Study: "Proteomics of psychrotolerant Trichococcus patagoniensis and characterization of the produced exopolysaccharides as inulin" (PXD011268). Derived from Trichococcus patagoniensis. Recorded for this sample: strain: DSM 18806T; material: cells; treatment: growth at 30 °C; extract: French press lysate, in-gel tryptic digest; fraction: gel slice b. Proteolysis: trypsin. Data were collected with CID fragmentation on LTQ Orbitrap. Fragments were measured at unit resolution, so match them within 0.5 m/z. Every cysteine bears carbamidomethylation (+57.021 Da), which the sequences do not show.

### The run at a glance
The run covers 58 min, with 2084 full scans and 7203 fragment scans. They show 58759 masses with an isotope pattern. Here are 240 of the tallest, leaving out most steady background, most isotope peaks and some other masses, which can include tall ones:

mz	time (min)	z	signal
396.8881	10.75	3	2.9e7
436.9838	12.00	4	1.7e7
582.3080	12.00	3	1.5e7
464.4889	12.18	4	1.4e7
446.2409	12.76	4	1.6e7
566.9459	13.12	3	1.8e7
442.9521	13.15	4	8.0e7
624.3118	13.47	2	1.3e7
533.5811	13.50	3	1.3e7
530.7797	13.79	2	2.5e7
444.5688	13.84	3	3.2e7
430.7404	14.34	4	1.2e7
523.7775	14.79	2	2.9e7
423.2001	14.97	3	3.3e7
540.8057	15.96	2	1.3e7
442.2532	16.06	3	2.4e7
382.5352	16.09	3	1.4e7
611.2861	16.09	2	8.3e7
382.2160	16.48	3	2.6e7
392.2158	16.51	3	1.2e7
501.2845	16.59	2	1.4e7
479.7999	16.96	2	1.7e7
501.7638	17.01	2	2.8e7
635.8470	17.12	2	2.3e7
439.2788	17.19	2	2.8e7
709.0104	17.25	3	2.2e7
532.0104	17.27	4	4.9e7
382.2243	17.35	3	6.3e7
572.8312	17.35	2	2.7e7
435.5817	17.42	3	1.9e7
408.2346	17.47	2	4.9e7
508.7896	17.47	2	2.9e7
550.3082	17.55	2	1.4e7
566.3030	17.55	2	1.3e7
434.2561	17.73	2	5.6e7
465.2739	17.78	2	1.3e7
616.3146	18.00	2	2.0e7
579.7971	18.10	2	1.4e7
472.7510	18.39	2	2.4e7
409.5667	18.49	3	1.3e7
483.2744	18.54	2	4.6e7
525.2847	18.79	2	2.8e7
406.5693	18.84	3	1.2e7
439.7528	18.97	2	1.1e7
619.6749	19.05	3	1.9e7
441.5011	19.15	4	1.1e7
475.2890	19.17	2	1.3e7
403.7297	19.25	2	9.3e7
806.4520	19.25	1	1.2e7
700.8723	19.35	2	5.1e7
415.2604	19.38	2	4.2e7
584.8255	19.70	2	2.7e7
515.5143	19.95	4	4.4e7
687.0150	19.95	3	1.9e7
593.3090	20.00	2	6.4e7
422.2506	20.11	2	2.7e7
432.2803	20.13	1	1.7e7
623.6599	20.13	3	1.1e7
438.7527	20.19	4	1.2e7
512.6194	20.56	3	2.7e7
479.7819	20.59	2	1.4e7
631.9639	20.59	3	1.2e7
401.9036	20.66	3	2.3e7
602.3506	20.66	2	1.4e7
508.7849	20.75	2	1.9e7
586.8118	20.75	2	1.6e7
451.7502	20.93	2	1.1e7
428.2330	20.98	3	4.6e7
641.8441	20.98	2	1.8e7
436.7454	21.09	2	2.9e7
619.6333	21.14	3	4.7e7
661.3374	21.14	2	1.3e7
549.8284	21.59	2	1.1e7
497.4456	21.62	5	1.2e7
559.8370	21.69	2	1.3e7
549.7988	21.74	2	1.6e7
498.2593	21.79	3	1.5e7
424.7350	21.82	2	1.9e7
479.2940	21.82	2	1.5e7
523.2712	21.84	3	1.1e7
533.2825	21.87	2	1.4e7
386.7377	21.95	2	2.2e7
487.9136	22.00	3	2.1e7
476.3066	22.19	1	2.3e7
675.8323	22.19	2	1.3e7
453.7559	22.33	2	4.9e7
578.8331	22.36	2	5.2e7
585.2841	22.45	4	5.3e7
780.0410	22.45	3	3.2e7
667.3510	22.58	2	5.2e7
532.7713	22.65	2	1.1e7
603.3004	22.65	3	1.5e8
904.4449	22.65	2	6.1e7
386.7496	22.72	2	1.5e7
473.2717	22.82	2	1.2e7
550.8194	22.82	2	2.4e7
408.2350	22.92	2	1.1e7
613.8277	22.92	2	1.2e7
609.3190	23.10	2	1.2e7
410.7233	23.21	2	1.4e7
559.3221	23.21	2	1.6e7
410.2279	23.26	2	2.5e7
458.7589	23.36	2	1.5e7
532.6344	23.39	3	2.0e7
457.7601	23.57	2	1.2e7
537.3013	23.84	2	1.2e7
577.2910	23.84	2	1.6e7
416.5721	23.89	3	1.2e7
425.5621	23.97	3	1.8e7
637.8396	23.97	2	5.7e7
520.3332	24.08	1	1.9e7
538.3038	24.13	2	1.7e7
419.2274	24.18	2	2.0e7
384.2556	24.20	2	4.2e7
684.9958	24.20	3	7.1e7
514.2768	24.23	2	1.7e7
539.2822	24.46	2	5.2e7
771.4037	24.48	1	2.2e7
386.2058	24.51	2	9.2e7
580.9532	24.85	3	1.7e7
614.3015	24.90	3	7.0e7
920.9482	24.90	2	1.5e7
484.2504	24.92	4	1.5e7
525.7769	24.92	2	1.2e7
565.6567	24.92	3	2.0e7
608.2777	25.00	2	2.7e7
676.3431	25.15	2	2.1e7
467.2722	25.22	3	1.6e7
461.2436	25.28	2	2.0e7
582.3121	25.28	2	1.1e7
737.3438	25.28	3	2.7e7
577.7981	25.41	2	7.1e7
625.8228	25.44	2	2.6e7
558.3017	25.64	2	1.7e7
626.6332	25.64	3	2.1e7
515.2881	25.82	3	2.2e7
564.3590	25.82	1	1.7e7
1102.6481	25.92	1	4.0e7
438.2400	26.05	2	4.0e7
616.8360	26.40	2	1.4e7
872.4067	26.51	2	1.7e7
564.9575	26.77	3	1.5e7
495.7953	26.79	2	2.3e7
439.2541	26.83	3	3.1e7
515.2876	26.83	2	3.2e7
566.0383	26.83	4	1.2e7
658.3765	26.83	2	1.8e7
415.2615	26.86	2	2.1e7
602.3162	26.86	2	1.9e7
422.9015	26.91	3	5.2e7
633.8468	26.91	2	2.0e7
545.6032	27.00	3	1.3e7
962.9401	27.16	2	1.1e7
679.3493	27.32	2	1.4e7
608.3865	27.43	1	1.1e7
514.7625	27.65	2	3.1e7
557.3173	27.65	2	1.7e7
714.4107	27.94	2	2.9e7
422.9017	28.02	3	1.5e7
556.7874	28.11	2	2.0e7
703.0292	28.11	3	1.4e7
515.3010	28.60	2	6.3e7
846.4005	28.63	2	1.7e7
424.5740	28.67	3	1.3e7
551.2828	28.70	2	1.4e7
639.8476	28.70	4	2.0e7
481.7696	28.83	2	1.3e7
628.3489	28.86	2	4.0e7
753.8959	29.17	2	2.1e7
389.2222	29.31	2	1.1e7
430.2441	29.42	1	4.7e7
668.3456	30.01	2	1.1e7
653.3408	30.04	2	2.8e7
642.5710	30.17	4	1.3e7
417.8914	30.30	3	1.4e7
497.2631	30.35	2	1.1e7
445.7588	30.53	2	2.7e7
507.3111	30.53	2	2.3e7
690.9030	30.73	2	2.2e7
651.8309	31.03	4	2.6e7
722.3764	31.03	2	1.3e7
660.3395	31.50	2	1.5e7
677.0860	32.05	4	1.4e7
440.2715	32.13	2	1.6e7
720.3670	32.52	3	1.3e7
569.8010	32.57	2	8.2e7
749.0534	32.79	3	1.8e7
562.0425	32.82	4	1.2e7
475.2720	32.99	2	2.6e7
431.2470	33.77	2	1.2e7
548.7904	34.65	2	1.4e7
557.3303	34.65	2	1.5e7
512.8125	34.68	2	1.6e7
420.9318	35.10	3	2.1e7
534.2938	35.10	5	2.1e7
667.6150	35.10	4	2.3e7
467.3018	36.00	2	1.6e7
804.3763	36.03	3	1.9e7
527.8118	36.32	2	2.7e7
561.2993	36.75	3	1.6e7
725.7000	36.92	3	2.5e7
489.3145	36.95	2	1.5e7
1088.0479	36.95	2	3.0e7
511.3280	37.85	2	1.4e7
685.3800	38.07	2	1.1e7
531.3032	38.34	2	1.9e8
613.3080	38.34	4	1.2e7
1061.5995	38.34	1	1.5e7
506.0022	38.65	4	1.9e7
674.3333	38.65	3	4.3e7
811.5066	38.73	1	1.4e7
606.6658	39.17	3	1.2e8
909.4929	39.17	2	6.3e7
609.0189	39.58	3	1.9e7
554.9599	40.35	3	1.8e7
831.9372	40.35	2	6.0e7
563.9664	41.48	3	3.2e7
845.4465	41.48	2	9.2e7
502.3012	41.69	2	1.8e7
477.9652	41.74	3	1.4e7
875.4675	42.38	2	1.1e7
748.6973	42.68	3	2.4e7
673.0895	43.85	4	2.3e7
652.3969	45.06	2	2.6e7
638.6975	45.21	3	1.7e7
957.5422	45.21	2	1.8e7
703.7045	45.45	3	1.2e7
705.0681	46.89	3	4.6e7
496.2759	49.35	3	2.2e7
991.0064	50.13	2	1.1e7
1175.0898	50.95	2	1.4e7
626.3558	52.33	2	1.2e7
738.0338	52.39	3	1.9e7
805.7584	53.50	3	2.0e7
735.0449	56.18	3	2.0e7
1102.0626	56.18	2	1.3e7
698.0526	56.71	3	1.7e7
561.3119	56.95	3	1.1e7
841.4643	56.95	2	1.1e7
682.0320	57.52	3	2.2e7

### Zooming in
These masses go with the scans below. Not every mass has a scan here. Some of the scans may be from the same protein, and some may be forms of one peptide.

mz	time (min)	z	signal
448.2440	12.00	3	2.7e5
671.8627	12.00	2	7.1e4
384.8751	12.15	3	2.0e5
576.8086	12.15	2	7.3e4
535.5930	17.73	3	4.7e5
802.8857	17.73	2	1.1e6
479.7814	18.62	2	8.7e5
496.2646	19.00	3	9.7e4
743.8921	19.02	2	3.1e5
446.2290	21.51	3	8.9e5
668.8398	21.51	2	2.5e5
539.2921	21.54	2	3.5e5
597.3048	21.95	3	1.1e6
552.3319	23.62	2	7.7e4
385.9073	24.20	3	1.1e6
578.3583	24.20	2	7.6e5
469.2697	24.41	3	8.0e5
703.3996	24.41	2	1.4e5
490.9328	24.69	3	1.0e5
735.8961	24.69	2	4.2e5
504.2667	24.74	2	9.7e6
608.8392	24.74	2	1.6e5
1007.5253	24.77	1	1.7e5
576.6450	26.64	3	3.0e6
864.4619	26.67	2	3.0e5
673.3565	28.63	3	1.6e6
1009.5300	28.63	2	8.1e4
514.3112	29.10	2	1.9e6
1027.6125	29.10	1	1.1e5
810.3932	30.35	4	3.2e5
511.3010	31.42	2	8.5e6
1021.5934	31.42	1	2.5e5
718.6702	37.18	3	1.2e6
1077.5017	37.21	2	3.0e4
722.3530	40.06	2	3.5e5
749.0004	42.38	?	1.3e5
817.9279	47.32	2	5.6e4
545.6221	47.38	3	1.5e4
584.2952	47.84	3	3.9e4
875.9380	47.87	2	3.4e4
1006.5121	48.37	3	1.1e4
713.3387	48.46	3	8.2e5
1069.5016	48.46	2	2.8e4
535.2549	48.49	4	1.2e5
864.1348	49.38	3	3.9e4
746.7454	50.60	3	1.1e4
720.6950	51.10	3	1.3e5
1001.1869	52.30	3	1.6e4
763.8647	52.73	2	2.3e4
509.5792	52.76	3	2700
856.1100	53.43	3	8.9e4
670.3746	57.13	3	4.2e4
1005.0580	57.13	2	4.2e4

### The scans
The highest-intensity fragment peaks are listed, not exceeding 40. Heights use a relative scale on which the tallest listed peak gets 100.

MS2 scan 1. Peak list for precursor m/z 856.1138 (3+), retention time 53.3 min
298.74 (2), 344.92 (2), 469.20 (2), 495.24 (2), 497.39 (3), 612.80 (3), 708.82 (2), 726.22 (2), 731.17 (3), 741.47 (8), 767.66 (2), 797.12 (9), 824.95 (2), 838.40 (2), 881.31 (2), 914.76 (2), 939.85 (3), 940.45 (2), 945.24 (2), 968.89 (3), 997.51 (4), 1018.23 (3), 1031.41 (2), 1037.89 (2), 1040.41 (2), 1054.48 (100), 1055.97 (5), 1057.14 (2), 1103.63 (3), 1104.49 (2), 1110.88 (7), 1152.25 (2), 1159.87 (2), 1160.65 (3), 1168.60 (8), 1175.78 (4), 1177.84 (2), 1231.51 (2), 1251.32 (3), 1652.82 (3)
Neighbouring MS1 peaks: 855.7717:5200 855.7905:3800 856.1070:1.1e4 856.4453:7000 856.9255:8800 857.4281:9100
Call: not identified

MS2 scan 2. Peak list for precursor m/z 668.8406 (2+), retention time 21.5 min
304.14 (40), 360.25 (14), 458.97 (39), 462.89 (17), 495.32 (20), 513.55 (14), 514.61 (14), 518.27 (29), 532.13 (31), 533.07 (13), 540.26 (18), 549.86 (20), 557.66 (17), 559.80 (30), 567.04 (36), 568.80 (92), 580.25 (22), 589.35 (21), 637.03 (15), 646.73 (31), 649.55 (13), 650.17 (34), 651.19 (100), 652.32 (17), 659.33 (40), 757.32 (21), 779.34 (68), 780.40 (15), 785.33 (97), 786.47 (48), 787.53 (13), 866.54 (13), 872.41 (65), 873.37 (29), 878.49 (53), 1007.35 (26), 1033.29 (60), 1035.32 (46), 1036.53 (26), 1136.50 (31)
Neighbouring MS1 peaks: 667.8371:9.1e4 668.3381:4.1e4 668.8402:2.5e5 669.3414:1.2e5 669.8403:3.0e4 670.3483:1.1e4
Call: TVEEVKAFEER - very strong, 99%
From: Alanine racemase (C8U37_11747, A0A2T5IF35)
Fragment ions: 651.19 [y5]; 568.80 [y9++]; 779.34 [y6]; 878.49 [y7]; 304.14 [y2]; 1136.50 [y9]; 559.80 [y9-H2O++]; 1007.35 [y8]; 580.25 [y4]; 757.32 [b7]; 495.32 [y8-H2O++]; 540.26 [b5-H2O]; 652.32 [y5 13C]; 780.40 [y6 13C]

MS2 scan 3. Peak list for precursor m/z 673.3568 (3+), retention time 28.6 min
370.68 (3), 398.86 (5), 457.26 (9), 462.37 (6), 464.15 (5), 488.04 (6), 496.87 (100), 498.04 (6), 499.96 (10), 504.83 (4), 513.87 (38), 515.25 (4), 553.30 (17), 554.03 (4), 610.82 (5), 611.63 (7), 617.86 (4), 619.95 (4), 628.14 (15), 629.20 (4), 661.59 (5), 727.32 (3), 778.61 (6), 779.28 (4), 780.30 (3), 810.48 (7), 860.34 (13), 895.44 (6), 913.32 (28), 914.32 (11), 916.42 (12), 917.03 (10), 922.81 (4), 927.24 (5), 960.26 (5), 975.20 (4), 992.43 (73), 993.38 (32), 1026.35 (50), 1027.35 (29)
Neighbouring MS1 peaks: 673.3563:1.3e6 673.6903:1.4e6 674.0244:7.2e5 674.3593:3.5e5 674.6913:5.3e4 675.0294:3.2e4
Call: VSIVKEQELPDGNFSTVR - very strong, 99%
From: phosphoglucomutase (alpha-D-glucose-1,6-bisphosphate-dependent) (C8U37_10249, A0A2T5IQ57)
Fragment ions: 496.87 [y9++]; 992.43 [y9]; 1026.35 [b9]; 513.87 [b9++]; 993.38 [y9 13C]; 1027.35 [b9 13C]; 913.32 [b8]; 553.30 [y10++ or b10-H2O++]; 860.34 [y15++]; 916.42 [y16++]; 914.32 [b8 13C]; 457.26 [b8++]; 810.48 [y14++]; 617.86 [y11++]; 619.95 [b11++]

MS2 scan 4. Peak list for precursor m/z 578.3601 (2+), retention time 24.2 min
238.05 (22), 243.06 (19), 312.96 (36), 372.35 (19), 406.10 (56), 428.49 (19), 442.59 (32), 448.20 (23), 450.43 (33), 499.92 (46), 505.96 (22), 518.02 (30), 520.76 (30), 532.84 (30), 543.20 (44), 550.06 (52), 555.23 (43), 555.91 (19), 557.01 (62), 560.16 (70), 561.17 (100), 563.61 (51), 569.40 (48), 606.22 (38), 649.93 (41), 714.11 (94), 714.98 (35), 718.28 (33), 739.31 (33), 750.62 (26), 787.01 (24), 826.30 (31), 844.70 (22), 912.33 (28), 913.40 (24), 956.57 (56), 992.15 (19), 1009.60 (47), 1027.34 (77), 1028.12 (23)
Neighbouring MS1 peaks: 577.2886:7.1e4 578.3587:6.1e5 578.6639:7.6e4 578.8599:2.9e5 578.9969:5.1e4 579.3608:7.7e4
Call: KALELAIAQAK - very strong, 99%
From: phosphoglucomutase (alpha-D-glucose-1,6-bisphosphate-dependent) (C8U37_10249, A0A2T5IQ57)
Fragment ions: 714.11 [y7]; 1027.34 [y10]; 956.57 [y9]; 569.40 [parent-H2O++]; 1009.60 [b10]; 555.23 [b5]; 312.96 [b3]; 714.98 [y7 13C]; 739.31 [b7]

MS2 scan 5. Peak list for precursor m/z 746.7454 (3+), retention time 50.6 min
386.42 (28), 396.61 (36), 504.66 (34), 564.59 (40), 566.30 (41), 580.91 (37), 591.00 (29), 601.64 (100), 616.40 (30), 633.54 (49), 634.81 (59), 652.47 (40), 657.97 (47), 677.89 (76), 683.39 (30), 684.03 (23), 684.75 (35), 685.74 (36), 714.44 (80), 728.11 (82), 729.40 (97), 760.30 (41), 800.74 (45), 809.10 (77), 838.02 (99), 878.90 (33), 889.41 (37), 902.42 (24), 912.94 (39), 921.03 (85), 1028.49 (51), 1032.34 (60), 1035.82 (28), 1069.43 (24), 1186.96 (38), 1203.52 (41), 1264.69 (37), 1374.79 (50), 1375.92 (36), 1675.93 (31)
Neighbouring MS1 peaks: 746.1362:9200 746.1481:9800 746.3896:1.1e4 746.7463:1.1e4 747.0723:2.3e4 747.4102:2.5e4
Call: IVTIGGGSSYTPELIEGYILR - moderate, 70% / another sequence or form - very weak, 30%
From: 6-phospho-beta-glucosidase (C8U37_12033, A0A2T5ID90), if the peptide is right
Fragment ions: 601.64 [y10++]; 838.02 [b17++]; 1032.34 [b20++]; 652.47 [y11++]; 564.59 [y4]

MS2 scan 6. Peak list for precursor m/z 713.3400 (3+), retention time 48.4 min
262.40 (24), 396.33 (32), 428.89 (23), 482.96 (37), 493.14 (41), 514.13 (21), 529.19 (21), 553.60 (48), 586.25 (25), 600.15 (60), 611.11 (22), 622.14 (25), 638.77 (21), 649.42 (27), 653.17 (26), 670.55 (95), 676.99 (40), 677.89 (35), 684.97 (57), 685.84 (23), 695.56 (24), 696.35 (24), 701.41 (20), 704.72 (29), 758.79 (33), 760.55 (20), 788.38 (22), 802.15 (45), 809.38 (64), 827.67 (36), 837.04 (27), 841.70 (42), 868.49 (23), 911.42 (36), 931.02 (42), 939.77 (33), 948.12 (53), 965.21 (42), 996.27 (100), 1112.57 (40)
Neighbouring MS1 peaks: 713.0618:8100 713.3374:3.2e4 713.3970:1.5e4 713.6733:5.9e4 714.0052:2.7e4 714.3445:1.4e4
Call: NHSQQFAEDAAAVFSSMGIK - strong, 90%
From: phosphoglucomutase (alpha-D-glucose-1,6-bisphosphate-dependent) (C8U37_10249, A0A2T5IQ57)
Fragment ions: 996.27 [b19++]; 600.15 [b11++]; 802.15 [b15++]; 931.02 [b18-H2O++]; 911.42 [b17++]; 939.77 [b18++ or y9]; 758.79 [b14++]; 622.14 [y6]; 868.49 [y8]; 529.19 [b9++]

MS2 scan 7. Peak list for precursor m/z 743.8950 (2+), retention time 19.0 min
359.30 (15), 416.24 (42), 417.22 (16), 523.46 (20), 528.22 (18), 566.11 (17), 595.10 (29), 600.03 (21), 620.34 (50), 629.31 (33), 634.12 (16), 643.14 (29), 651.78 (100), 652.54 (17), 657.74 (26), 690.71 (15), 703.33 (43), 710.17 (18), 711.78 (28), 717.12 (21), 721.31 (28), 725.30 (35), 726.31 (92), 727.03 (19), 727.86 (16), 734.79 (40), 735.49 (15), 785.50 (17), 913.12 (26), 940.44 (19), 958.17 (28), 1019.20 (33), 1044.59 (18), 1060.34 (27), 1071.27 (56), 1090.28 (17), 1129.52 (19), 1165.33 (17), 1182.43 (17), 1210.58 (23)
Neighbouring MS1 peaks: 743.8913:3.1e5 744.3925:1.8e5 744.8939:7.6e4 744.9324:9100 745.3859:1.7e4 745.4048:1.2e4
Call: LANQM(ox)QQQIQLR - very strong, 99%
From: Exodeoxyribonuclease 7 large subunit (xseA, A0A2T5IKH0)
Fragment ions: 651.78 [y10++]; 1071.27 [b9]; 416.24 [y3]; 734.79 [parent-H2O++]; 958.17 [b8]; 1060.34 [y8]; 913.12 [y7]; 785.50 [y6]; 1182.43 [b10-NH3]; 417.22 [y3 13C]; 735.49 [parent-NH3++]

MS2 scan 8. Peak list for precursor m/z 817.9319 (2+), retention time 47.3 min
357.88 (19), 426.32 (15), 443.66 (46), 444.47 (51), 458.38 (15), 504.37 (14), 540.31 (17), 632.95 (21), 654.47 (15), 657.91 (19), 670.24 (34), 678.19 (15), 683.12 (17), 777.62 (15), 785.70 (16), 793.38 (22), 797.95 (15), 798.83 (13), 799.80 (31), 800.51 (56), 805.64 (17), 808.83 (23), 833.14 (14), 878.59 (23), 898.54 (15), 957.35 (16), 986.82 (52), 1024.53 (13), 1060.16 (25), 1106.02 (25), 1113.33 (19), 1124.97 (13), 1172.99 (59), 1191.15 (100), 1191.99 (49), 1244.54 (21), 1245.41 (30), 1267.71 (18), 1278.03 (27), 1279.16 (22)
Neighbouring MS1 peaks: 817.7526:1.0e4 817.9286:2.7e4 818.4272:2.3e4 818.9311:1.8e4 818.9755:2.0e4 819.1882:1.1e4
Call: MTSAMQSLDLLSPLK - very strong, 99%
From: Exodeoxyribonuclease 7 large subunit (xseA, A0A2T5IKH0)
Fragment ions: 444.47 [y4]; 670.24 [y6]; 808.83 [parent-H2O++]; 632.95 [b6-NH3]; 1244.54 [y11]; 1113.33 [y10]; 898.54 [y8]; 833.14 [b8-NH3]

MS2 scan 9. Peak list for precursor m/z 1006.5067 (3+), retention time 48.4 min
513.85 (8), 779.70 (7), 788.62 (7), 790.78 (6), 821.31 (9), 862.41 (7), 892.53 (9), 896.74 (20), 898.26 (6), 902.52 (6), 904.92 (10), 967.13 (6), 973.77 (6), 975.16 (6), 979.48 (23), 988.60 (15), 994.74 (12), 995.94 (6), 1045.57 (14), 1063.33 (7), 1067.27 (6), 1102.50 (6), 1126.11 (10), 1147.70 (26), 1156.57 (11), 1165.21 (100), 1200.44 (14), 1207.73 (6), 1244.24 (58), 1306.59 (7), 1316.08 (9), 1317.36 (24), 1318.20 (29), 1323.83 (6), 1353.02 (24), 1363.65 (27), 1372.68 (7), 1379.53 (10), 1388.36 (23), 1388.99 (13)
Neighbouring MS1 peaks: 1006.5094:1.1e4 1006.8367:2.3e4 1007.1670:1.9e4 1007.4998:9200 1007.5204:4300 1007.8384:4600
Call: QIAAM(ox)SAPVISSVGHETDTTLADFVADVR - strong, 90%
From: Exodeoxyribonuclease 7 large subunit (xseA, A0A2T5IKH0)
Fragment ions: 1165.21 [y22++]; 1244.24 [y24++]; 1363.65 [b27-H2O++]; 1147.70 [b23-H2O++]; 1353.02 [y26++]; 988.60 [y9-NH3]; 1200.44 [y23++]; 1388.99 [y27++]; 821.31 [y7]; 892.53 [y8]; 1372.68 [b27++]; 967.13 [y18++]; 902.52 [y26+++]; 1067.27 [y20++]; 1207.73 [y11]

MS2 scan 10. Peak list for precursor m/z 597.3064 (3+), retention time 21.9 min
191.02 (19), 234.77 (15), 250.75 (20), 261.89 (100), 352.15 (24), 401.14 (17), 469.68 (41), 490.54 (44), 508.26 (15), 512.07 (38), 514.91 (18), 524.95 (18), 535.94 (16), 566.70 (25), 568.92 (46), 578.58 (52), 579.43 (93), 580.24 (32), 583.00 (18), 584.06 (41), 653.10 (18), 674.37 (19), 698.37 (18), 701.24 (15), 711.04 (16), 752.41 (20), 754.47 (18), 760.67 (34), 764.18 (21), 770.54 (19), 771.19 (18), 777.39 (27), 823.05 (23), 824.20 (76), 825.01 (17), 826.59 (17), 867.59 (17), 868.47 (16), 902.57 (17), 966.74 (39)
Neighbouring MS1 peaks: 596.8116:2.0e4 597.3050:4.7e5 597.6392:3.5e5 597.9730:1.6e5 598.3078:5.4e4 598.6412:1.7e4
Call: HLGCDAGIVLTASHNPK - very strong, 99%
From: phosphoglucomutase (alpha-D-glucose-1,6-bisphosphate-dependent) (C8U37_10249, A0A2T5IQ57)
Fragment ions: 824.20 [b8]; 568.92 [y11++]; 770.54 [y15++]; 653.10 [y6]; 754.47 [y7]; 583.00 [b5]; 826.59 [y16++]; 825.01 [b8 13C]; 711.04 [b7]; 234.77 [b4++]

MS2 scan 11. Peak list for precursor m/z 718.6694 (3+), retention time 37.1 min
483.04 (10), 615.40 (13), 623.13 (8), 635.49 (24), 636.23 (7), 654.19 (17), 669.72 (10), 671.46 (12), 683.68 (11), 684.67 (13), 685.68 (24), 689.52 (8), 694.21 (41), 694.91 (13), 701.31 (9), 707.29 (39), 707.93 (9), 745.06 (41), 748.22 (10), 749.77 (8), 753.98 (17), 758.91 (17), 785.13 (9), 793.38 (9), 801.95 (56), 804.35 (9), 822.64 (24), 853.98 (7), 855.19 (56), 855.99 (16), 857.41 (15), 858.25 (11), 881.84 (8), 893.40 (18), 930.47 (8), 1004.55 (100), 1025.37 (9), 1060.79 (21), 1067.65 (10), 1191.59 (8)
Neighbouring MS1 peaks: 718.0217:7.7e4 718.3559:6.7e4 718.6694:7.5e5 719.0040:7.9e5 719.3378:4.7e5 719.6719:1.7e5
Call: NHSQQFAEDAAAVFSSM(ox)GIK - strong, 90%
From: phosphoglucomutase (alpha-D-glucose-1,6-bisphosphate-dependent) (C8U37_10249, A0A2T5IQ57)
Fragment ions: 1004.55 [b19++]; 707.29 [y14++]; 685.68 [b13++]; 758.91 [b14++]; 671.46 [y13++]; 793.38 [b15-H2O++]; 749.77 [b14-H2O++]; 636.23 [b12++]

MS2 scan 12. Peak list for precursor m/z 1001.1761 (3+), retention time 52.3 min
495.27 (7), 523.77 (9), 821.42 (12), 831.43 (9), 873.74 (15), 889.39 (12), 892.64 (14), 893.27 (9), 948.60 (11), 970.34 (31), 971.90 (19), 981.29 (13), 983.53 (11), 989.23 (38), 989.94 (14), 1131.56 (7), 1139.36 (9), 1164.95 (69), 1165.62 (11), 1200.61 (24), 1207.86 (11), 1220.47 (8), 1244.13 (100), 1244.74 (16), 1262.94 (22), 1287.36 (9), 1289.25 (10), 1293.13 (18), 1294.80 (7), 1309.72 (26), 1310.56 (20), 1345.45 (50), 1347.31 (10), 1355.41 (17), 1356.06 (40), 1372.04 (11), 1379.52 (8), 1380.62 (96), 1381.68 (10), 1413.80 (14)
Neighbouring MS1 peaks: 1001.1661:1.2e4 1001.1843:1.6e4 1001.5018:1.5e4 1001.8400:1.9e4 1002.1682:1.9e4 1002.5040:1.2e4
Relative to scan 9, the neutral mass is about 15.99 Da lighter. Shared peaks include scan 9's y7, y8, y11, y22++, y23++ and y24++. Shifted by that mass, divided by the ion's charge: that scan's y26++ to 1345.45, y27++ to 1380.62.
Call: QIAAMSAPVISSVGHETDTTLADFVADVR - strong, 90%
From: Exodeoxyribonuclease 7 large subunit (xseA, A0A2T5IKH0)
Fragment ions: 1244.13 [y24++]; 1380.62 [y27++]; 1164.95 [y22++]; 1345.45 [y26++]; 1356.06 [b27-H2O++]; 1309.72 [y25++]; 1200.61 [y23++]; 1262.94 [b25-H2O++]; 892.64 [y8]; 821.42 [y7]; 1207.86 [y11]; 1372.04 [y27-H2O++]; 948.60 [b19++]; 1294.80 [b14-H2O]

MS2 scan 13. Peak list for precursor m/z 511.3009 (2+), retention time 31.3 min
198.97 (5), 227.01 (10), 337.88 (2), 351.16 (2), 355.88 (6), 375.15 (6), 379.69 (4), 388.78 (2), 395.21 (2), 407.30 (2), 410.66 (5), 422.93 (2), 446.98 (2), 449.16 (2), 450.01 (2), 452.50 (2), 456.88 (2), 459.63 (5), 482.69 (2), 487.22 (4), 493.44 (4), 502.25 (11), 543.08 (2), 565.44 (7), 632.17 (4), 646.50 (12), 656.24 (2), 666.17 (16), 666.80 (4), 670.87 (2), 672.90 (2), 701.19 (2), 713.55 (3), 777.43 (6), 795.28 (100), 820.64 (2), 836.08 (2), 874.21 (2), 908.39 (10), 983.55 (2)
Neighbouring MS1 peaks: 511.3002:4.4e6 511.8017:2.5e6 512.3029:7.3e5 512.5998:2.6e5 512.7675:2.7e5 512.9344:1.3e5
Call: IIETLTGFK - very strong, 99%
From: phosphoglucomutase (alpha-D-glucose-1,6-bisphosphate-dependent) (C8U37_10249, A0A2T5IQ57)
Fragment ions: 795.28 [y7]; 666.17 [y6]; 502.25 [parent-H2O++]; 908.39 [y8]; 227.01 [b2]; 777.43 [y7-H2O]; 198.97 [a2]; 351.16 [y3]

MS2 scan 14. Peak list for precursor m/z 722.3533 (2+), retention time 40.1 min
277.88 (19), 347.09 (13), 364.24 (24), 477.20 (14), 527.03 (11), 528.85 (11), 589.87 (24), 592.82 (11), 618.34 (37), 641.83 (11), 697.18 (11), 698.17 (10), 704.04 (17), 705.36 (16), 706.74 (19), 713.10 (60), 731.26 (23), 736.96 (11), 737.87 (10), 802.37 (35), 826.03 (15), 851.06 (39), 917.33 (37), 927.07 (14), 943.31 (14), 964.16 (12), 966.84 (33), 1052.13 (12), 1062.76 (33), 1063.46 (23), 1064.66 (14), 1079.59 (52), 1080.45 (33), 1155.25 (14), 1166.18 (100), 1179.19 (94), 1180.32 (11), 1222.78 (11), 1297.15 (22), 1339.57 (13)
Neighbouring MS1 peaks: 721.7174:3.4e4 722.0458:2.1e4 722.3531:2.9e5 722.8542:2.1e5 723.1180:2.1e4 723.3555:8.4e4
Call: YTDFDALTDLAAK - very strong, 99%
From: N5-carboxyaminoimidazole ribonucleotide synthase (purK, A0A2T5IMB7)
Fragment ions: 1179.19 [y11]; 618.34 [y6]; 917.33 [y9]; 802.37 [y8]; 731.26 [y7]; 826.03 [b7]; 927.07 [b8]; 1155.25 [b10]; 527.03 [b4]; 1180.32 [y11 13C]; 641.83 [b5]

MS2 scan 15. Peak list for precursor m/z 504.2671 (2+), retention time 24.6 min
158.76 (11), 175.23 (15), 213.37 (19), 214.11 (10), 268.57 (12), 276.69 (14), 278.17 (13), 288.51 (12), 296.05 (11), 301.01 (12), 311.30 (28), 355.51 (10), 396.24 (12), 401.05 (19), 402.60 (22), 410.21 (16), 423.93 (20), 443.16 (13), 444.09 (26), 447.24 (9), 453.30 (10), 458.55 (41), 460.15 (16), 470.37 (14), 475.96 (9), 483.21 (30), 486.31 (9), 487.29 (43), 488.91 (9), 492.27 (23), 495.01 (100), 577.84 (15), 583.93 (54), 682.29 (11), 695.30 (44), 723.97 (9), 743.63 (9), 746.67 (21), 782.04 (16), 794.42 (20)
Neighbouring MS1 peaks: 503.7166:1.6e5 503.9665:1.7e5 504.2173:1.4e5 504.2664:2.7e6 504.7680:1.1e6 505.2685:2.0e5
Call: NVSFGTGGLR - very strong, 98%
From: phosphoglucomutase (alpha-D-glucose-1,6-bisphosphate-dependent) (C8U37_10249, A0A2T5IQ57)
Fragment ions: 495.01 [parent-H2O++]; 487.29 [b5-H2O]; 794.42 [y8]; 175.23 [y1]; 288.51 [y2]; 214.11 [b2]; 486.31 [y5-NH3]

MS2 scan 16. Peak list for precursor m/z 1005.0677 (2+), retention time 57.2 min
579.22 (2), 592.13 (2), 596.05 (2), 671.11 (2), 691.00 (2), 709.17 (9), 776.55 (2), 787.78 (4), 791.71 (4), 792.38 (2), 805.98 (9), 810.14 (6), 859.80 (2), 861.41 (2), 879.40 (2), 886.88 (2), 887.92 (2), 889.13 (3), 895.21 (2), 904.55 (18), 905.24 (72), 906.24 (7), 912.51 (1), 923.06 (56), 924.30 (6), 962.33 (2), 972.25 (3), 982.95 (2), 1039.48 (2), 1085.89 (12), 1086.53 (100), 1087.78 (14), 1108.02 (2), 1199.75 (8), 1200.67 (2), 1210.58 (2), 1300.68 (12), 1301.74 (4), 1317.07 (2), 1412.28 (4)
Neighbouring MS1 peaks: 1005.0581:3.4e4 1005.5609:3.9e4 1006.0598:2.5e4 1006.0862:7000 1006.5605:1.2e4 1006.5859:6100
Call: AYLFDVTIPTPVLSFAVR - strong, 90%
From: phosphoglucomutase (alpha-D-glucose-1,6-bisphosphate-dependent) (C8U37_10249, A0A2T5IQ57)
Fragment ions: 1086.53 [y10]; 905.24 [b8-H2O]; 923.06 [b8]; 1300.68 [y12]; 709.17 [b6]; 1199.75 [y11]; 906.24 [b8-H2O 13C]; 810.14 [b7]; 1301.74 [y12 13C]; 592.13 [b5-H2O]; 579.22 [y5]

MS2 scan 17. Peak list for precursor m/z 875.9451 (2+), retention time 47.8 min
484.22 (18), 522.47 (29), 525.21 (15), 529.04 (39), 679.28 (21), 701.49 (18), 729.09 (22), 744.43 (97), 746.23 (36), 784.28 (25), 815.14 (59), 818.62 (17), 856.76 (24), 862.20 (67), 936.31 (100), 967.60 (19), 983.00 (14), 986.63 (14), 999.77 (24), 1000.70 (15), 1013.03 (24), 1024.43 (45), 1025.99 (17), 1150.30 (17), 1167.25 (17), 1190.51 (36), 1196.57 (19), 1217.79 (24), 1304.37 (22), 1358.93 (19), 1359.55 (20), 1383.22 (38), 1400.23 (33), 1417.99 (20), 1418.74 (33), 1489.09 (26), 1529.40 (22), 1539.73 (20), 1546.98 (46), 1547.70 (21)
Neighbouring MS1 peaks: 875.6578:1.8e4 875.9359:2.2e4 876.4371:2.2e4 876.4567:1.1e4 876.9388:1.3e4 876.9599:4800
Call: VYEYFLGQFASIEGK - very strong, 99%
From: site-specific DNA-methyltransferase (adenine-specific) (C8U37_10867, A0A2T5IL33)
Fragment ions: 936.31 [y9]; 815.14 [b6]; 1418.74 [b12]; 1547.70 [b13]; 1359.55 [y12]; 1196.57 [y11]; 525.21 [y10++]

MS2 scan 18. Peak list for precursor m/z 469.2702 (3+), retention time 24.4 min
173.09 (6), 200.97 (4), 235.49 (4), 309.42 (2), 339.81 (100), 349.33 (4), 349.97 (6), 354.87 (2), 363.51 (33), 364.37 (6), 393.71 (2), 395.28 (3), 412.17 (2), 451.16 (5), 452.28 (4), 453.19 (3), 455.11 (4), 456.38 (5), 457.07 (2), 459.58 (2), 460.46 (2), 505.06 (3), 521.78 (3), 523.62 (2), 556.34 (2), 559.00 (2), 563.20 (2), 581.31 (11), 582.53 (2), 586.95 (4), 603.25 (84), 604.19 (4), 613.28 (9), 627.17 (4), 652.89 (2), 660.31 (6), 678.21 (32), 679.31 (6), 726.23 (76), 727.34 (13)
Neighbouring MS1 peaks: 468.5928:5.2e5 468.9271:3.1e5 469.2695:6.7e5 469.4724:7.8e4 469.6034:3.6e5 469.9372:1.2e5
Call: TVYVTPDKELIK - strong, 85% / another sequence or form - very weak, 15%
From: Rqc2 homolog RqcH (rqcH, A0A2T5IL44)
Fragment ions: 603.25 [y10++]; 613.28 [y5-NH3]; 173.09 [a2]; 521.78 [y9++]; 652.89 [y11++]

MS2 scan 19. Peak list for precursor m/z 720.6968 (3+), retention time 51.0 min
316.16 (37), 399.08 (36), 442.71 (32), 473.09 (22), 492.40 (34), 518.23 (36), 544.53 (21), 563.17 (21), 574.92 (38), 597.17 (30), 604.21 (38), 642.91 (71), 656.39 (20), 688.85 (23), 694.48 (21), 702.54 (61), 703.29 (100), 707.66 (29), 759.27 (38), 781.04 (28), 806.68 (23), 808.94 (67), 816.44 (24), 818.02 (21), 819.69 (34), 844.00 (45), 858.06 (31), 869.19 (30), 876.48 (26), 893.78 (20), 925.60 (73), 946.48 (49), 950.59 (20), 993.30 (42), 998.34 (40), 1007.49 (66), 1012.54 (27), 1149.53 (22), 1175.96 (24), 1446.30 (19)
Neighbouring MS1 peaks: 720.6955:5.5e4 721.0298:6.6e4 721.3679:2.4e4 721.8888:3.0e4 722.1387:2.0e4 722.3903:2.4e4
Call: DKDAVVSALLICEMAAYYK - very strong, 99%
From: phosphoglucomutase (alpha-D-glucose-1,6-bisphosphate-dependent) (C8U37_10249, A0A2T5IQ57)
Fragment ions: 808.94 [b15++]; 1007.49 [b18++]; 574.92 [y9++]; 518.23 [y8++]; 597.17 [y5-H2O]; 707.66 [b13++]; 1012.54 [b10]; 816.44 [y14++]; 473.09 [y3]; 544.53 [y4]; 563.17 [b11++]

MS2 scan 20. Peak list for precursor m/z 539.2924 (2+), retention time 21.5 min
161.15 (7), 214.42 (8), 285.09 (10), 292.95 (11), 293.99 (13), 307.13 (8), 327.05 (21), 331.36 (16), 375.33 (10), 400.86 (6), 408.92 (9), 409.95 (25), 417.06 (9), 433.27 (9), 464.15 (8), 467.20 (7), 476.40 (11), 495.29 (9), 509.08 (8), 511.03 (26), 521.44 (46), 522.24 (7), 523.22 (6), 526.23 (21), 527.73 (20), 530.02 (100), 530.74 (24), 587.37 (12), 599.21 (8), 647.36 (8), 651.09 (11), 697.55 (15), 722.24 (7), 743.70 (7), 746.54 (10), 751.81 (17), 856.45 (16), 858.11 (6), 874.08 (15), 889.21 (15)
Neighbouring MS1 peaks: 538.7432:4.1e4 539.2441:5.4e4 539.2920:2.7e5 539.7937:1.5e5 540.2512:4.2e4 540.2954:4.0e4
Call: STDGTSILVGK - weak, 50% / another sequence or form - weak, 50%
From: Rqc2 homolog RqcH (rqcH, A0A2T5IL44), if the peptide is right
Fragment ions: 530.02 [parent-H2O++]; 856.45 [b9-H2O]; 285.09 [y3-H2O]; 161.15 [a2]

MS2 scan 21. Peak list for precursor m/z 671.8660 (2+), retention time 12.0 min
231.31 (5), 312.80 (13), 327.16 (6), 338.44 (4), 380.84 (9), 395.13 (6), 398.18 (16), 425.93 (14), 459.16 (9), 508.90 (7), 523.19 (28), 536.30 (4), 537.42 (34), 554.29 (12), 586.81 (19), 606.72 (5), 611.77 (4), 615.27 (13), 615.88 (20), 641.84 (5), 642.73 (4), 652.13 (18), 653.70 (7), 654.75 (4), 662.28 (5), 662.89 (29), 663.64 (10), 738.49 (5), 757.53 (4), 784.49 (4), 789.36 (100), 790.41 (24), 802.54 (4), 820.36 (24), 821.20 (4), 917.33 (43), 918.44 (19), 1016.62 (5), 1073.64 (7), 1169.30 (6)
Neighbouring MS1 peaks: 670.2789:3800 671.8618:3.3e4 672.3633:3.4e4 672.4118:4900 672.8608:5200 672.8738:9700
Call: IGVGVKHEGQYR - very strong, 99%
From: phosphoglucomutase (alpha-D-glucose-1,6-bisphosphate-dependent) (C8U37_10249, A0A2T5IQ57)
Fragment ions: 789.36 [y6]; 917.33 [y7]; 537.42 [y9++]; 662.89 [parent-H2O++]; 523.19 [y4]; 820.36 [b8]; 790.41 [y6 13C]; 918.44 [y7 13C]; 586.81 [y10++]; 652.13 [y5]; 398.18 [a5]; 425.93 [b5]; 615.27 [y11++]; 554.29 [b6]; 459.16 [y7++]; 508.90 [y8++]; 1073.64 [y9]; 327.16 [b4]; 395.13 [y6++]; 1016.62 [y8]; 536.30 [b6-H2O]; 821.20 [b8 13C]; 802.54 [b8-H2O]

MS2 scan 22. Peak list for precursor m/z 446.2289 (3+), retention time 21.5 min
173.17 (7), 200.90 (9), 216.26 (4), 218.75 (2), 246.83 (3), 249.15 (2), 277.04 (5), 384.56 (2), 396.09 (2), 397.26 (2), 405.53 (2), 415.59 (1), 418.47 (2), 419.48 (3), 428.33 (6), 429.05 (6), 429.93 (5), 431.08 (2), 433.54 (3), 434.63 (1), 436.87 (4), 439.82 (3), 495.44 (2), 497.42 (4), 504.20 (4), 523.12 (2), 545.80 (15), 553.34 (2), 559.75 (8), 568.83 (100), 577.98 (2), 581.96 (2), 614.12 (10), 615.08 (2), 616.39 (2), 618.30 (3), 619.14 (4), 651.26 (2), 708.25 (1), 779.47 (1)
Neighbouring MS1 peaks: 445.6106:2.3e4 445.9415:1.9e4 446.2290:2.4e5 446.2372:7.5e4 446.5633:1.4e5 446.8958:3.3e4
Call: TVEEVKAFEER - very strong, 99%
From: Alanine racemase (C8U37_11747, A0A2T5IF35)
Fragment ions: 568.83 [y9++]; 200.90 [b2]; 173.17 [a2]; 504.20 [y8++]; 439.82 [y7++]; 618.30 [y10++]; 581.96 [b10++]

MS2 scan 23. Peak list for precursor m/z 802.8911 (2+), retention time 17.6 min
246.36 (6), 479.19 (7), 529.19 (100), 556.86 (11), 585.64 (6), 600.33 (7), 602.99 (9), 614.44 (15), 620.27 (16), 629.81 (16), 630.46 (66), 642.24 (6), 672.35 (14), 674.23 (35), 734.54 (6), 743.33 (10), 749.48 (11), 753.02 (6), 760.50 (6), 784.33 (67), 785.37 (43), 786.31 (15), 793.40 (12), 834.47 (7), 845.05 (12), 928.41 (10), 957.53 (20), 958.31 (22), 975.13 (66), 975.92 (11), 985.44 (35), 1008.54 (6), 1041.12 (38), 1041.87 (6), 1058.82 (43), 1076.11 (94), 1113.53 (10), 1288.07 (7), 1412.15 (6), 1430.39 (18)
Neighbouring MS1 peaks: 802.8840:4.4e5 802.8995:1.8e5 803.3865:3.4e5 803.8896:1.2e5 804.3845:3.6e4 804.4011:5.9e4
Call: VYDNQGGQLTPDAAR - very strong, 99%
From: phosphoglucomutase (alpha-D-glucose-1,6-bisphosphate-dependent) (C8U37_10249, A0A2T5IQ57)
Fragment ions: 529.19 [y5]; 975.13 [b9]; 630.46 [y6]; 985.44 [y10]; 958.31 [b9-NH3]; 957.53 [b9-H2O]; 1430.39 [b14]; 620.27 [b5]; 614.44 [y12++]; 928.41 [y9]; 1113.53 [y11]; 743.33 [y7]; 602.99 [b5-NH3]; 834.47 [a8]; 734.54 [b7]

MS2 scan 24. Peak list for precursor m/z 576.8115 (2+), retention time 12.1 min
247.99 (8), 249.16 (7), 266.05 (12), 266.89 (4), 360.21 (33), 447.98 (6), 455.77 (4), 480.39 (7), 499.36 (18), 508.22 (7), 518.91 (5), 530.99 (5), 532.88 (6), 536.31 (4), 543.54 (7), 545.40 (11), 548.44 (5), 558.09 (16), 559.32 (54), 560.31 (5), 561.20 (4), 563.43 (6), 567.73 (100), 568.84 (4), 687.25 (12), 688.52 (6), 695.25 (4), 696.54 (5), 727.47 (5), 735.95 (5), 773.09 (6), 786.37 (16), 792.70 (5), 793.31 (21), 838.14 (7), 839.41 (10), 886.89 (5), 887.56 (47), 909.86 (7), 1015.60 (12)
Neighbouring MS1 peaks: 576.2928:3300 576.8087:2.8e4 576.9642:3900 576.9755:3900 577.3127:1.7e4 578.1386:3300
Call: HQTVIVDGQR - very strong, 99%
From: Alanine racemase (C8U37_11747, A0A2T5IF35)
Fragment ions: 567.73 [parent-H2O++]; 887.56 [y8]; 360.21 [y3]; 793.31 [b7]; 499.36 [y9-H2O++]; 786.37 [y7]; 687.25 [y6]; 1015.60 [y9]; 266.05 [b2]; 247.99 [b2-H2O]; 508.22 [y9++]

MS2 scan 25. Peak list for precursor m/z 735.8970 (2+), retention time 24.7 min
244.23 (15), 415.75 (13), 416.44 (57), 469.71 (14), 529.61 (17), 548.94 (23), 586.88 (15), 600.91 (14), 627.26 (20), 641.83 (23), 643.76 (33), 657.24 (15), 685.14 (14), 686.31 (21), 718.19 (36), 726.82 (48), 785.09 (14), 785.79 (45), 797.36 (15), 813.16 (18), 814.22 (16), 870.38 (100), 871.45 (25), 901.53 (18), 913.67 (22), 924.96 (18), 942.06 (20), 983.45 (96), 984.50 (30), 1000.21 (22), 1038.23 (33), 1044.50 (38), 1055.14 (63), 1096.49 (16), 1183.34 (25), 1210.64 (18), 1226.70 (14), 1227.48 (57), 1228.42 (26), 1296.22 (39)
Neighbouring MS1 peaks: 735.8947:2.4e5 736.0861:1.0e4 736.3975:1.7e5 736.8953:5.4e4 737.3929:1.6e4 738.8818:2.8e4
Against scan 7, this peptide measures about 16.00 Da lighter. The peaks in common include scan 7's y3. Moved by the same mass, divided by the ion's charge: scan 7's y8 to 1044.50, y10++ to 643.76.
Call: LANQMQQQIQLR - very strong, 99%
From: Exodeoxyribonuclease 7 large subunit (xseA, A0A2T5IKH0)
Fragment ions: 416.44 [y3]; 726.82 [parent-H2O++]; 1044.50 [y8]; 643.76 [y10++]; 1183.34 [b10]; 913.67 [y7]; 686.31 [b6]; 797.36 [b7-NH3]; 657.24 [y5]; 586.88 [y9++]

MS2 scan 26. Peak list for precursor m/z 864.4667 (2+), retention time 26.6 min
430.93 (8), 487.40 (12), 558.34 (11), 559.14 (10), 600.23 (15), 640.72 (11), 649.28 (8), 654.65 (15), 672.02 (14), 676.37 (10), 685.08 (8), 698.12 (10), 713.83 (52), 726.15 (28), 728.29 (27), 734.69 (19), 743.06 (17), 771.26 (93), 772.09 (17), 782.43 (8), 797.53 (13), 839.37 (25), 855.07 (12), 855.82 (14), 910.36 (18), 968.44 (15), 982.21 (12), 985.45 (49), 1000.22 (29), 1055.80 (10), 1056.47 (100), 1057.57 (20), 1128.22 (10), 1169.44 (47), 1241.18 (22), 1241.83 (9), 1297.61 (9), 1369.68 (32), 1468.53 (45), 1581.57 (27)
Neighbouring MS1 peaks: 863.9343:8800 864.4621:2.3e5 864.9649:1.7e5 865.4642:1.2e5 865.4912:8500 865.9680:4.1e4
Call: ADDEQLAQEKLQVIK - very strong, 99%
From: phosphoglucomutase (alpha-D-glucose-1,6-bisphosphate-dependent) (C8U37_10249, A0A2T5IQ57)
Fragment ions: 1056.47 [y9]; 771.26 [y13++]; 713.83 [y12++]; 985.45 [y8]; 1169.44 [y10]; 1468.53 [b13]; 1000.22 [b9]; 728.29 [y6]; 1581.57 [b14]; 839.37 [y7-H2O]; 1057.57 [y9 13C]; 734.69 [b13++]; 743.06 [b7]; 968.44 [y8-NH3]; 600.23 [y5]; 672.02 [b6]; 855.07 [parent-H2O++]; 982.21 [b9-H2O]; 1128.22 [b10]; 1297.61 [y11]; 649.28 [y11++]; 430.93 [b4]

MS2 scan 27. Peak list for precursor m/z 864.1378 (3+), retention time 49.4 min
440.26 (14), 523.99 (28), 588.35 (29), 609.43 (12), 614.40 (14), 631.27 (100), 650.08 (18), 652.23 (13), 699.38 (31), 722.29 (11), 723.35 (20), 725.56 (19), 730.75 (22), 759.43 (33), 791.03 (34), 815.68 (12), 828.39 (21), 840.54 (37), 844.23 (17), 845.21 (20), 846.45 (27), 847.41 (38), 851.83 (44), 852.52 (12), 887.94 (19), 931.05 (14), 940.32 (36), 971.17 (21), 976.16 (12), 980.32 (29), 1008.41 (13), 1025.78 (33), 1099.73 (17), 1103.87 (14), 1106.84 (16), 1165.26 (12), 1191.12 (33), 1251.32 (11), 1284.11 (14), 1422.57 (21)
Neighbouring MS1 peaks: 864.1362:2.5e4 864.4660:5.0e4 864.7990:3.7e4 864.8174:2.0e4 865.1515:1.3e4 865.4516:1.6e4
Call: AAITGSYGAALQAFTINPLVPGGTTAK - weak, 60% / another sequence or form - weak, 40%
From: 6-phospho-beta-glucosidase (C8U37_12033, A0A2T5ID90), if the peptide is right
Fragment ions: 631.27 [y7]; 940.32 [y10]; 699.38 [y14-H2O++]; 588.35 [b13++]; 980.32 [b20++]; 931.05 [b19++]; 1251.32 [y26-H2O++]

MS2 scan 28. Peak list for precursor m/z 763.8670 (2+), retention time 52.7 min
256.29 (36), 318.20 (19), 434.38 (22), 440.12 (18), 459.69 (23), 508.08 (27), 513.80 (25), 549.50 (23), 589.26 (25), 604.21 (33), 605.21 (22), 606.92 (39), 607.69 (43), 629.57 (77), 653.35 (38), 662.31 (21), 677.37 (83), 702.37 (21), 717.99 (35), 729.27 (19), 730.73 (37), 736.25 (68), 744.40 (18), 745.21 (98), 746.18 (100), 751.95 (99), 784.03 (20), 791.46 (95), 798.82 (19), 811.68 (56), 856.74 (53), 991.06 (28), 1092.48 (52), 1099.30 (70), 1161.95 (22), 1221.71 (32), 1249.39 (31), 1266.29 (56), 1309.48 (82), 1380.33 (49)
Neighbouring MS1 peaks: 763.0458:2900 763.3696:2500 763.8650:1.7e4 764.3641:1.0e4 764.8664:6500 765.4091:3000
Call: MGDMTAELAELFAK - very strong, 99%
From: site-specific DNA-methyltransferase (adenine-specific) (C8U37_10867, A0A2T5IL33)
Fragment ions: 791.46 [y7]; 1309.48 [b12]; 736.25 [b7]; 1092.48 [y10]; 1380.33 [b13]; 606.92 [b6 or y5]; 508.08 [a5]; 589.26 [b6-H2O or y5-H2O]

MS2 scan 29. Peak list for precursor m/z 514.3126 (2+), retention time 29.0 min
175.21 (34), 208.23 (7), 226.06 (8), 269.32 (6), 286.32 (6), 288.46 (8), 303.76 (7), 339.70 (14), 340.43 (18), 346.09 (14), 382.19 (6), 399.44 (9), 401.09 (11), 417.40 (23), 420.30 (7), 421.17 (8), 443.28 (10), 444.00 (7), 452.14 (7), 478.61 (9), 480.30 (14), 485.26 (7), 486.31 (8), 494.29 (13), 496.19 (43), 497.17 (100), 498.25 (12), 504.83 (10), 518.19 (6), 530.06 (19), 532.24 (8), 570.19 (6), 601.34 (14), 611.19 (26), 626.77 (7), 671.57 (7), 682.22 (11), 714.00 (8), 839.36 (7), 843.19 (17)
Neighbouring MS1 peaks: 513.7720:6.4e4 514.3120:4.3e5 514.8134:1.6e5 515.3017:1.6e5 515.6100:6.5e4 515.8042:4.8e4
Call: ALELAIAQAK - very strong, 99%
From: phosphoglucomutase (alpha-D-glucose-1,6-bisphosphate-dependent) (C8U37_10249, A0A2T5IQ57)
Fragment ions: 611.19 [b6]; 530.06 [y5]; 843.19 [y8]; 346.09 [y3]; 601.34 [y6]; 682.22 [b7]; 478.61 [y9++]

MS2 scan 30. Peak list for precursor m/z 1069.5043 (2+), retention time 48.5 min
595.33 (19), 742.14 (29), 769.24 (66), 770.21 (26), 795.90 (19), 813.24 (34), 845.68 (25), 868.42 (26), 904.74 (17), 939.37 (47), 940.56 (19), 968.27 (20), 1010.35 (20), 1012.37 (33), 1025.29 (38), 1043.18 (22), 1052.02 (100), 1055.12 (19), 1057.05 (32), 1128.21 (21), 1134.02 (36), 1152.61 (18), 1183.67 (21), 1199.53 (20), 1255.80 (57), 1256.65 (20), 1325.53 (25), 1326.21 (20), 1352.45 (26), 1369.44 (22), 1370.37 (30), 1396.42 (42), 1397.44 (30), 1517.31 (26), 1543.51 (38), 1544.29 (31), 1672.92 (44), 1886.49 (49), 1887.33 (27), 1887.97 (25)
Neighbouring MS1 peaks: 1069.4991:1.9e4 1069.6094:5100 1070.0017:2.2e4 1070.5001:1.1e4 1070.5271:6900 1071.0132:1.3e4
Call: NHSQQFAEDAAAVFSSMGIK - very strong, 99%
From: phosphoglucomutase (alpha-D-glucose-1,6-bisphosphate-dependent) (C8U37_10249, A0A2T5IQ57)
Fragment ions: 769.24 [y7]; 1886.49 [y18]; 939.37 [y9]; 1396.42 [y14]; 1543.51 [y15]; 813.24 [b7]; 1012.37 [y19++]; 1057.05 [b9]; 1397.44 [y14 13C]; 742.14 [b6]; 1887.33 [y18 13C]; 868.42 [y8]; 770.21 [y7 13C]; 1352.45 [b13-NH3]; 845.68 [b16++]; 1325.53 [y13]; 1369.44 [b13]; 1128.21 [b10]; 1010.35 [y10]; 1199.53 [b11]; 595.33 [b5]; 940.56 [y9 13C]

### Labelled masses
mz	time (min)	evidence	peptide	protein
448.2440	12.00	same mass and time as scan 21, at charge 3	IGVGVKHEGQYR	phosphoglucomutase (alpha-D-glucose-1,6-bisphosphate-dependent) (A0A2T5IQ57)
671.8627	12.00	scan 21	IGVGVKHEGQYR	phosphoglucomutase (alpha-D-glucose-1,6-bisphosphate-dependent) (A0A2T5IQ57)
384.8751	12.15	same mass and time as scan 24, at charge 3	HQTVIVDGQR	Alanine racemase (A0A2T5IF35)
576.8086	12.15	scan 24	HQTVIVDGQR	Alanine racemase (A0A2T5IF35)
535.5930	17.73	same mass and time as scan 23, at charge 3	VYDNQGGQLTPDAAR	phosphoglucomutase (alpha-D-glucose-1,6-bisphosphate-dependent) (A0A2T5IQ57)
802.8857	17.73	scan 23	VYDNQGGQLTPDAAR	phosphoglucomutase (alpha-D-glucose-1,6-bisphosphate-dependent) (A0A2T5IQ57)
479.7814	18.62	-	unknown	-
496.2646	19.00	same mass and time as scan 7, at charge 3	LANQM(ox)QQQIQLR	xseA
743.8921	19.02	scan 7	LANQM(ox)QQQIQLR	xseA
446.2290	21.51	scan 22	TVEEVKAFEER	Alanine racemase (A0A2T5IF35)
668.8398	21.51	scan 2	TVEEVKAFEER	Alanine racemase (A0A2T5IF35)
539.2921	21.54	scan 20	STDGTSILVGK (uncertain)	rqcH, if the peptide is right
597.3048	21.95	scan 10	HLGCDAGIVLTASHNPK	phosphoglucomutase (alpha-D-glucose-1,6-bisphosphate-dependent) (A0A2T5IQ57)
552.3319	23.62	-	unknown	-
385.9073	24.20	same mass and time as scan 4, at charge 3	KALELAIAQAK	phosphoglucomutase (alpha-D-glucose-1,6-bisphosphate-dependent) (A0A2T5IQ57)
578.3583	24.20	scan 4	KALELAIAQAK	phosphoglucomutase (alpha-D-glucose-1,6-bisphosphate-dependent) (A0A2T5IQ57)
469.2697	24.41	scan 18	TVYVTPDKELIK	rqcH
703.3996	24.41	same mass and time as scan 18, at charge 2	TVYVTPDKELIK	rqcH
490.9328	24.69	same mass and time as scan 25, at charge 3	LANQMQQQIQLR	xseA
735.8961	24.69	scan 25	LANQMQQQIQLR	xseA
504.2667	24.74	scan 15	NVSFGTGGLR	phosphoglucomutase (alpha-D-glucose-1,6-bisphosphate-dependent) (A0A2T5IQ57)
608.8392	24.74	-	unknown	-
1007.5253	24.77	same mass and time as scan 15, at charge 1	NVSFGTGGLR	phosphoglucomutase (alpha-D-glucose-1,6-bisphosphate-dependent) (A0A2T5IQ57)
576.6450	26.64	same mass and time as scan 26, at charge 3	ADDEQLAQEKLQVIK	phosphoglucomutase (alpha-D-glucose-1,6-bisphosphate-dependent) (A0A2T5IQ57)
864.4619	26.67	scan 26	ADDEQLAQEKLQVIK	phosphoglucomutase (alpha-D-glucose-1,6-bisphosphate-dependent) (A0A2T5IQ57)
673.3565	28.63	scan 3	VSIVKEQELPDGNFSTVR	phosphoglucomutase (alpha-D-glucose-1,6-bisphosphate-dependent) (A0A2T5IQ57)
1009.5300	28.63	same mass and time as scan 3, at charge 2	VSIVKEQELPDGNFSTVR	phosphoglucomutase (alpha-D-glucose-1,6-bisphosphate-dependent) (A0A2T5IQ57)
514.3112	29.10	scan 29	ALELAIAQAK	phosphoglucomutase (alpha-D-glucose-1,6-bisphosphate-dependent) (A0A2T5IQ57)
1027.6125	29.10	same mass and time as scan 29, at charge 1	ALELAIAQAK	phosphoglucomutase (alpha-D-glucose-1,6-bisphosphate-dependent) (A0A2T5IQ57)
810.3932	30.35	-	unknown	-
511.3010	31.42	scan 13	IIETLTGFK	phosphoglucomutase (alpha-D-glucose-1,6-bisphosphate-dependent) (A0A2T5IQ57)
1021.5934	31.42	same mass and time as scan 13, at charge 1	IIETLTGFK	phosphoglucomutase (alpha-D-glucose-1,6-bisphosphate-dependent) (A0A2T5IQ57)
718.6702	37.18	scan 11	NHSQQFAEDAAAVFSSM(ox)GIK	phosphoglucomutase (alpha-D-glucose-1,6-bisphosphate-dependent) (A0A2T5IQ57)
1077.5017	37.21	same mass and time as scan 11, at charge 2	NHSQQFAEDAAAVFSSM(ox)GIK	phosphoglucomutase (alpha-D-glucose-1,6-bisphosphate-dependent) (A0A2T5IQ57)
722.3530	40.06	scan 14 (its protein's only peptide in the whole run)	YTDFDALTDLAAK	purK (rests on one peptide)
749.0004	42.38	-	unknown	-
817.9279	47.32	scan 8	MTSAMQSLDLLSPLK	xseA
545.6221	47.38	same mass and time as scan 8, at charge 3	MTSAMQSLDLLSPLK	xseA
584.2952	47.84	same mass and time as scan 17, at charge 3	VYEYFLGQFASIEGK	site-specific DNA-methyltransferase (adenine-specific) (A0A2T5IL33)
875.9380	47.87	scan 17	VYEYFLGQFASIEGK	site-specific DNA-methyltransferase (adenine-specific) (A0A2T5IL33)
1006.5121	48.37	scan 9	QIAAM(ox)SAPVISSVGHETDTTLADFVADVR	xseA
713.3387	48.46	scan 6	NHSQQFAEDAAAVFSSMGIK	phosphoglucomutase (alpha-D-glucose-1,6-bisphosphate-dependent) (A0A2T5IQ57)
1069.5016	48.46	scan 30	NHSQQFAEDAAAVFSSMGIK	phosphoglucomutase (alpha-D-glucose-1,6-bisphosphate-dependent) (A0A2T5IQ57)
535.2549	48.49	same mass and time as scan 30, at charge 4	NHSQQFAEDAAAVFSSMGIK	phosphoglucomutase (alpha-D-glucose-1,6-bisphosphate-dependent) (A0A2T5IQ57)
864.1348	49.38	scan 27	AAITGSYGAALQAFTINPLVPGGTTAK (uncertain)	6-phospho-beta-glucosidase (A0A2T5ID90), if the peptide is right
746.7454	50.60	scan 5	IVTIGGGSSYTPELIEGYILR (uncertain)	6-phospho-beta-glucosidase (A0A2T5ID90), if the peptide is right
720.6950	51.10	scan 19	DKDAVVSALLICEMAAYYK	phosphoglucomutase (alpha-D-glucose-1,6-bisphosphate-dependent) (A0A2T5IQ57)
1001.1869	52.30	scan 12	QIAAMSAPVISSVGHETDTTLADFVADVR	xseA
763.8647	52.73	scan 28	MGDMTAELAELFAK	site-specific DNA-methyltransferase (adenine-specific) (A0A2T5IL33)
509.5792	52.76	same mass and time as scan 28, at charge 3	MGDMTAELAELFAK	site-specific DNA-methyltransferase (adenine-specific) (A0A2T5IL33)
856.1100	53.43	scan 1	unknown	-
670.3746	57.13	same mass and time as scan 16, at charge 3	AYLFDVTIPTPVLSFAVR	phosphoglucomutase (alpha-D-glucose-1,6-bisphosphate-dependent) (A0A2T5IQ57)
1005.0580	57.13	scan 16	AYLFDVTIPTPVLSFAVR	phosphoglucomutase (alpha-D-glucose-1,6-bisphosphate-dependent) (A0A2T5IQ57)

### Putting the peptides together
- Scans 2, 22 and 24: 2 peptides of Alanine racemase (C8U37_11747, A0A2T5IF35). These scans cover residues 146-156 and 298-307 of its 373 residues.
- Scans 3, 4, 6, 10, 11, 13, 15, 16, 19, 21, 23, 26, 29 and 30: 12 peptides of phosphoglucomutase (alpha-D-glucose-1,6-bisphosphate-dependent) (C8U37_10249, A0A2T5IQ57). These scans cover residues 36-45, 89-143, 150-164, 238-255, 263-273, 290-301, 349-357, 394-412 and 516-530 of its 541 residues.
- Scans 7, 8, 9, 12 and 25: 3 peptides of Exodeoxyribonuclease 7 large subunit (xseA, A0A2T5IKH0). These scans cover residues 220-248, 322-333 and 382-396 of its 444 residues.
- Scans 17 and 28: 2 peptides of site-specific DNA-methyltransferase (adenine-specific) (C8U37_10867, A0A2T5IL33). These scans cover residues 154-168 and 475-488 of its 507 residues.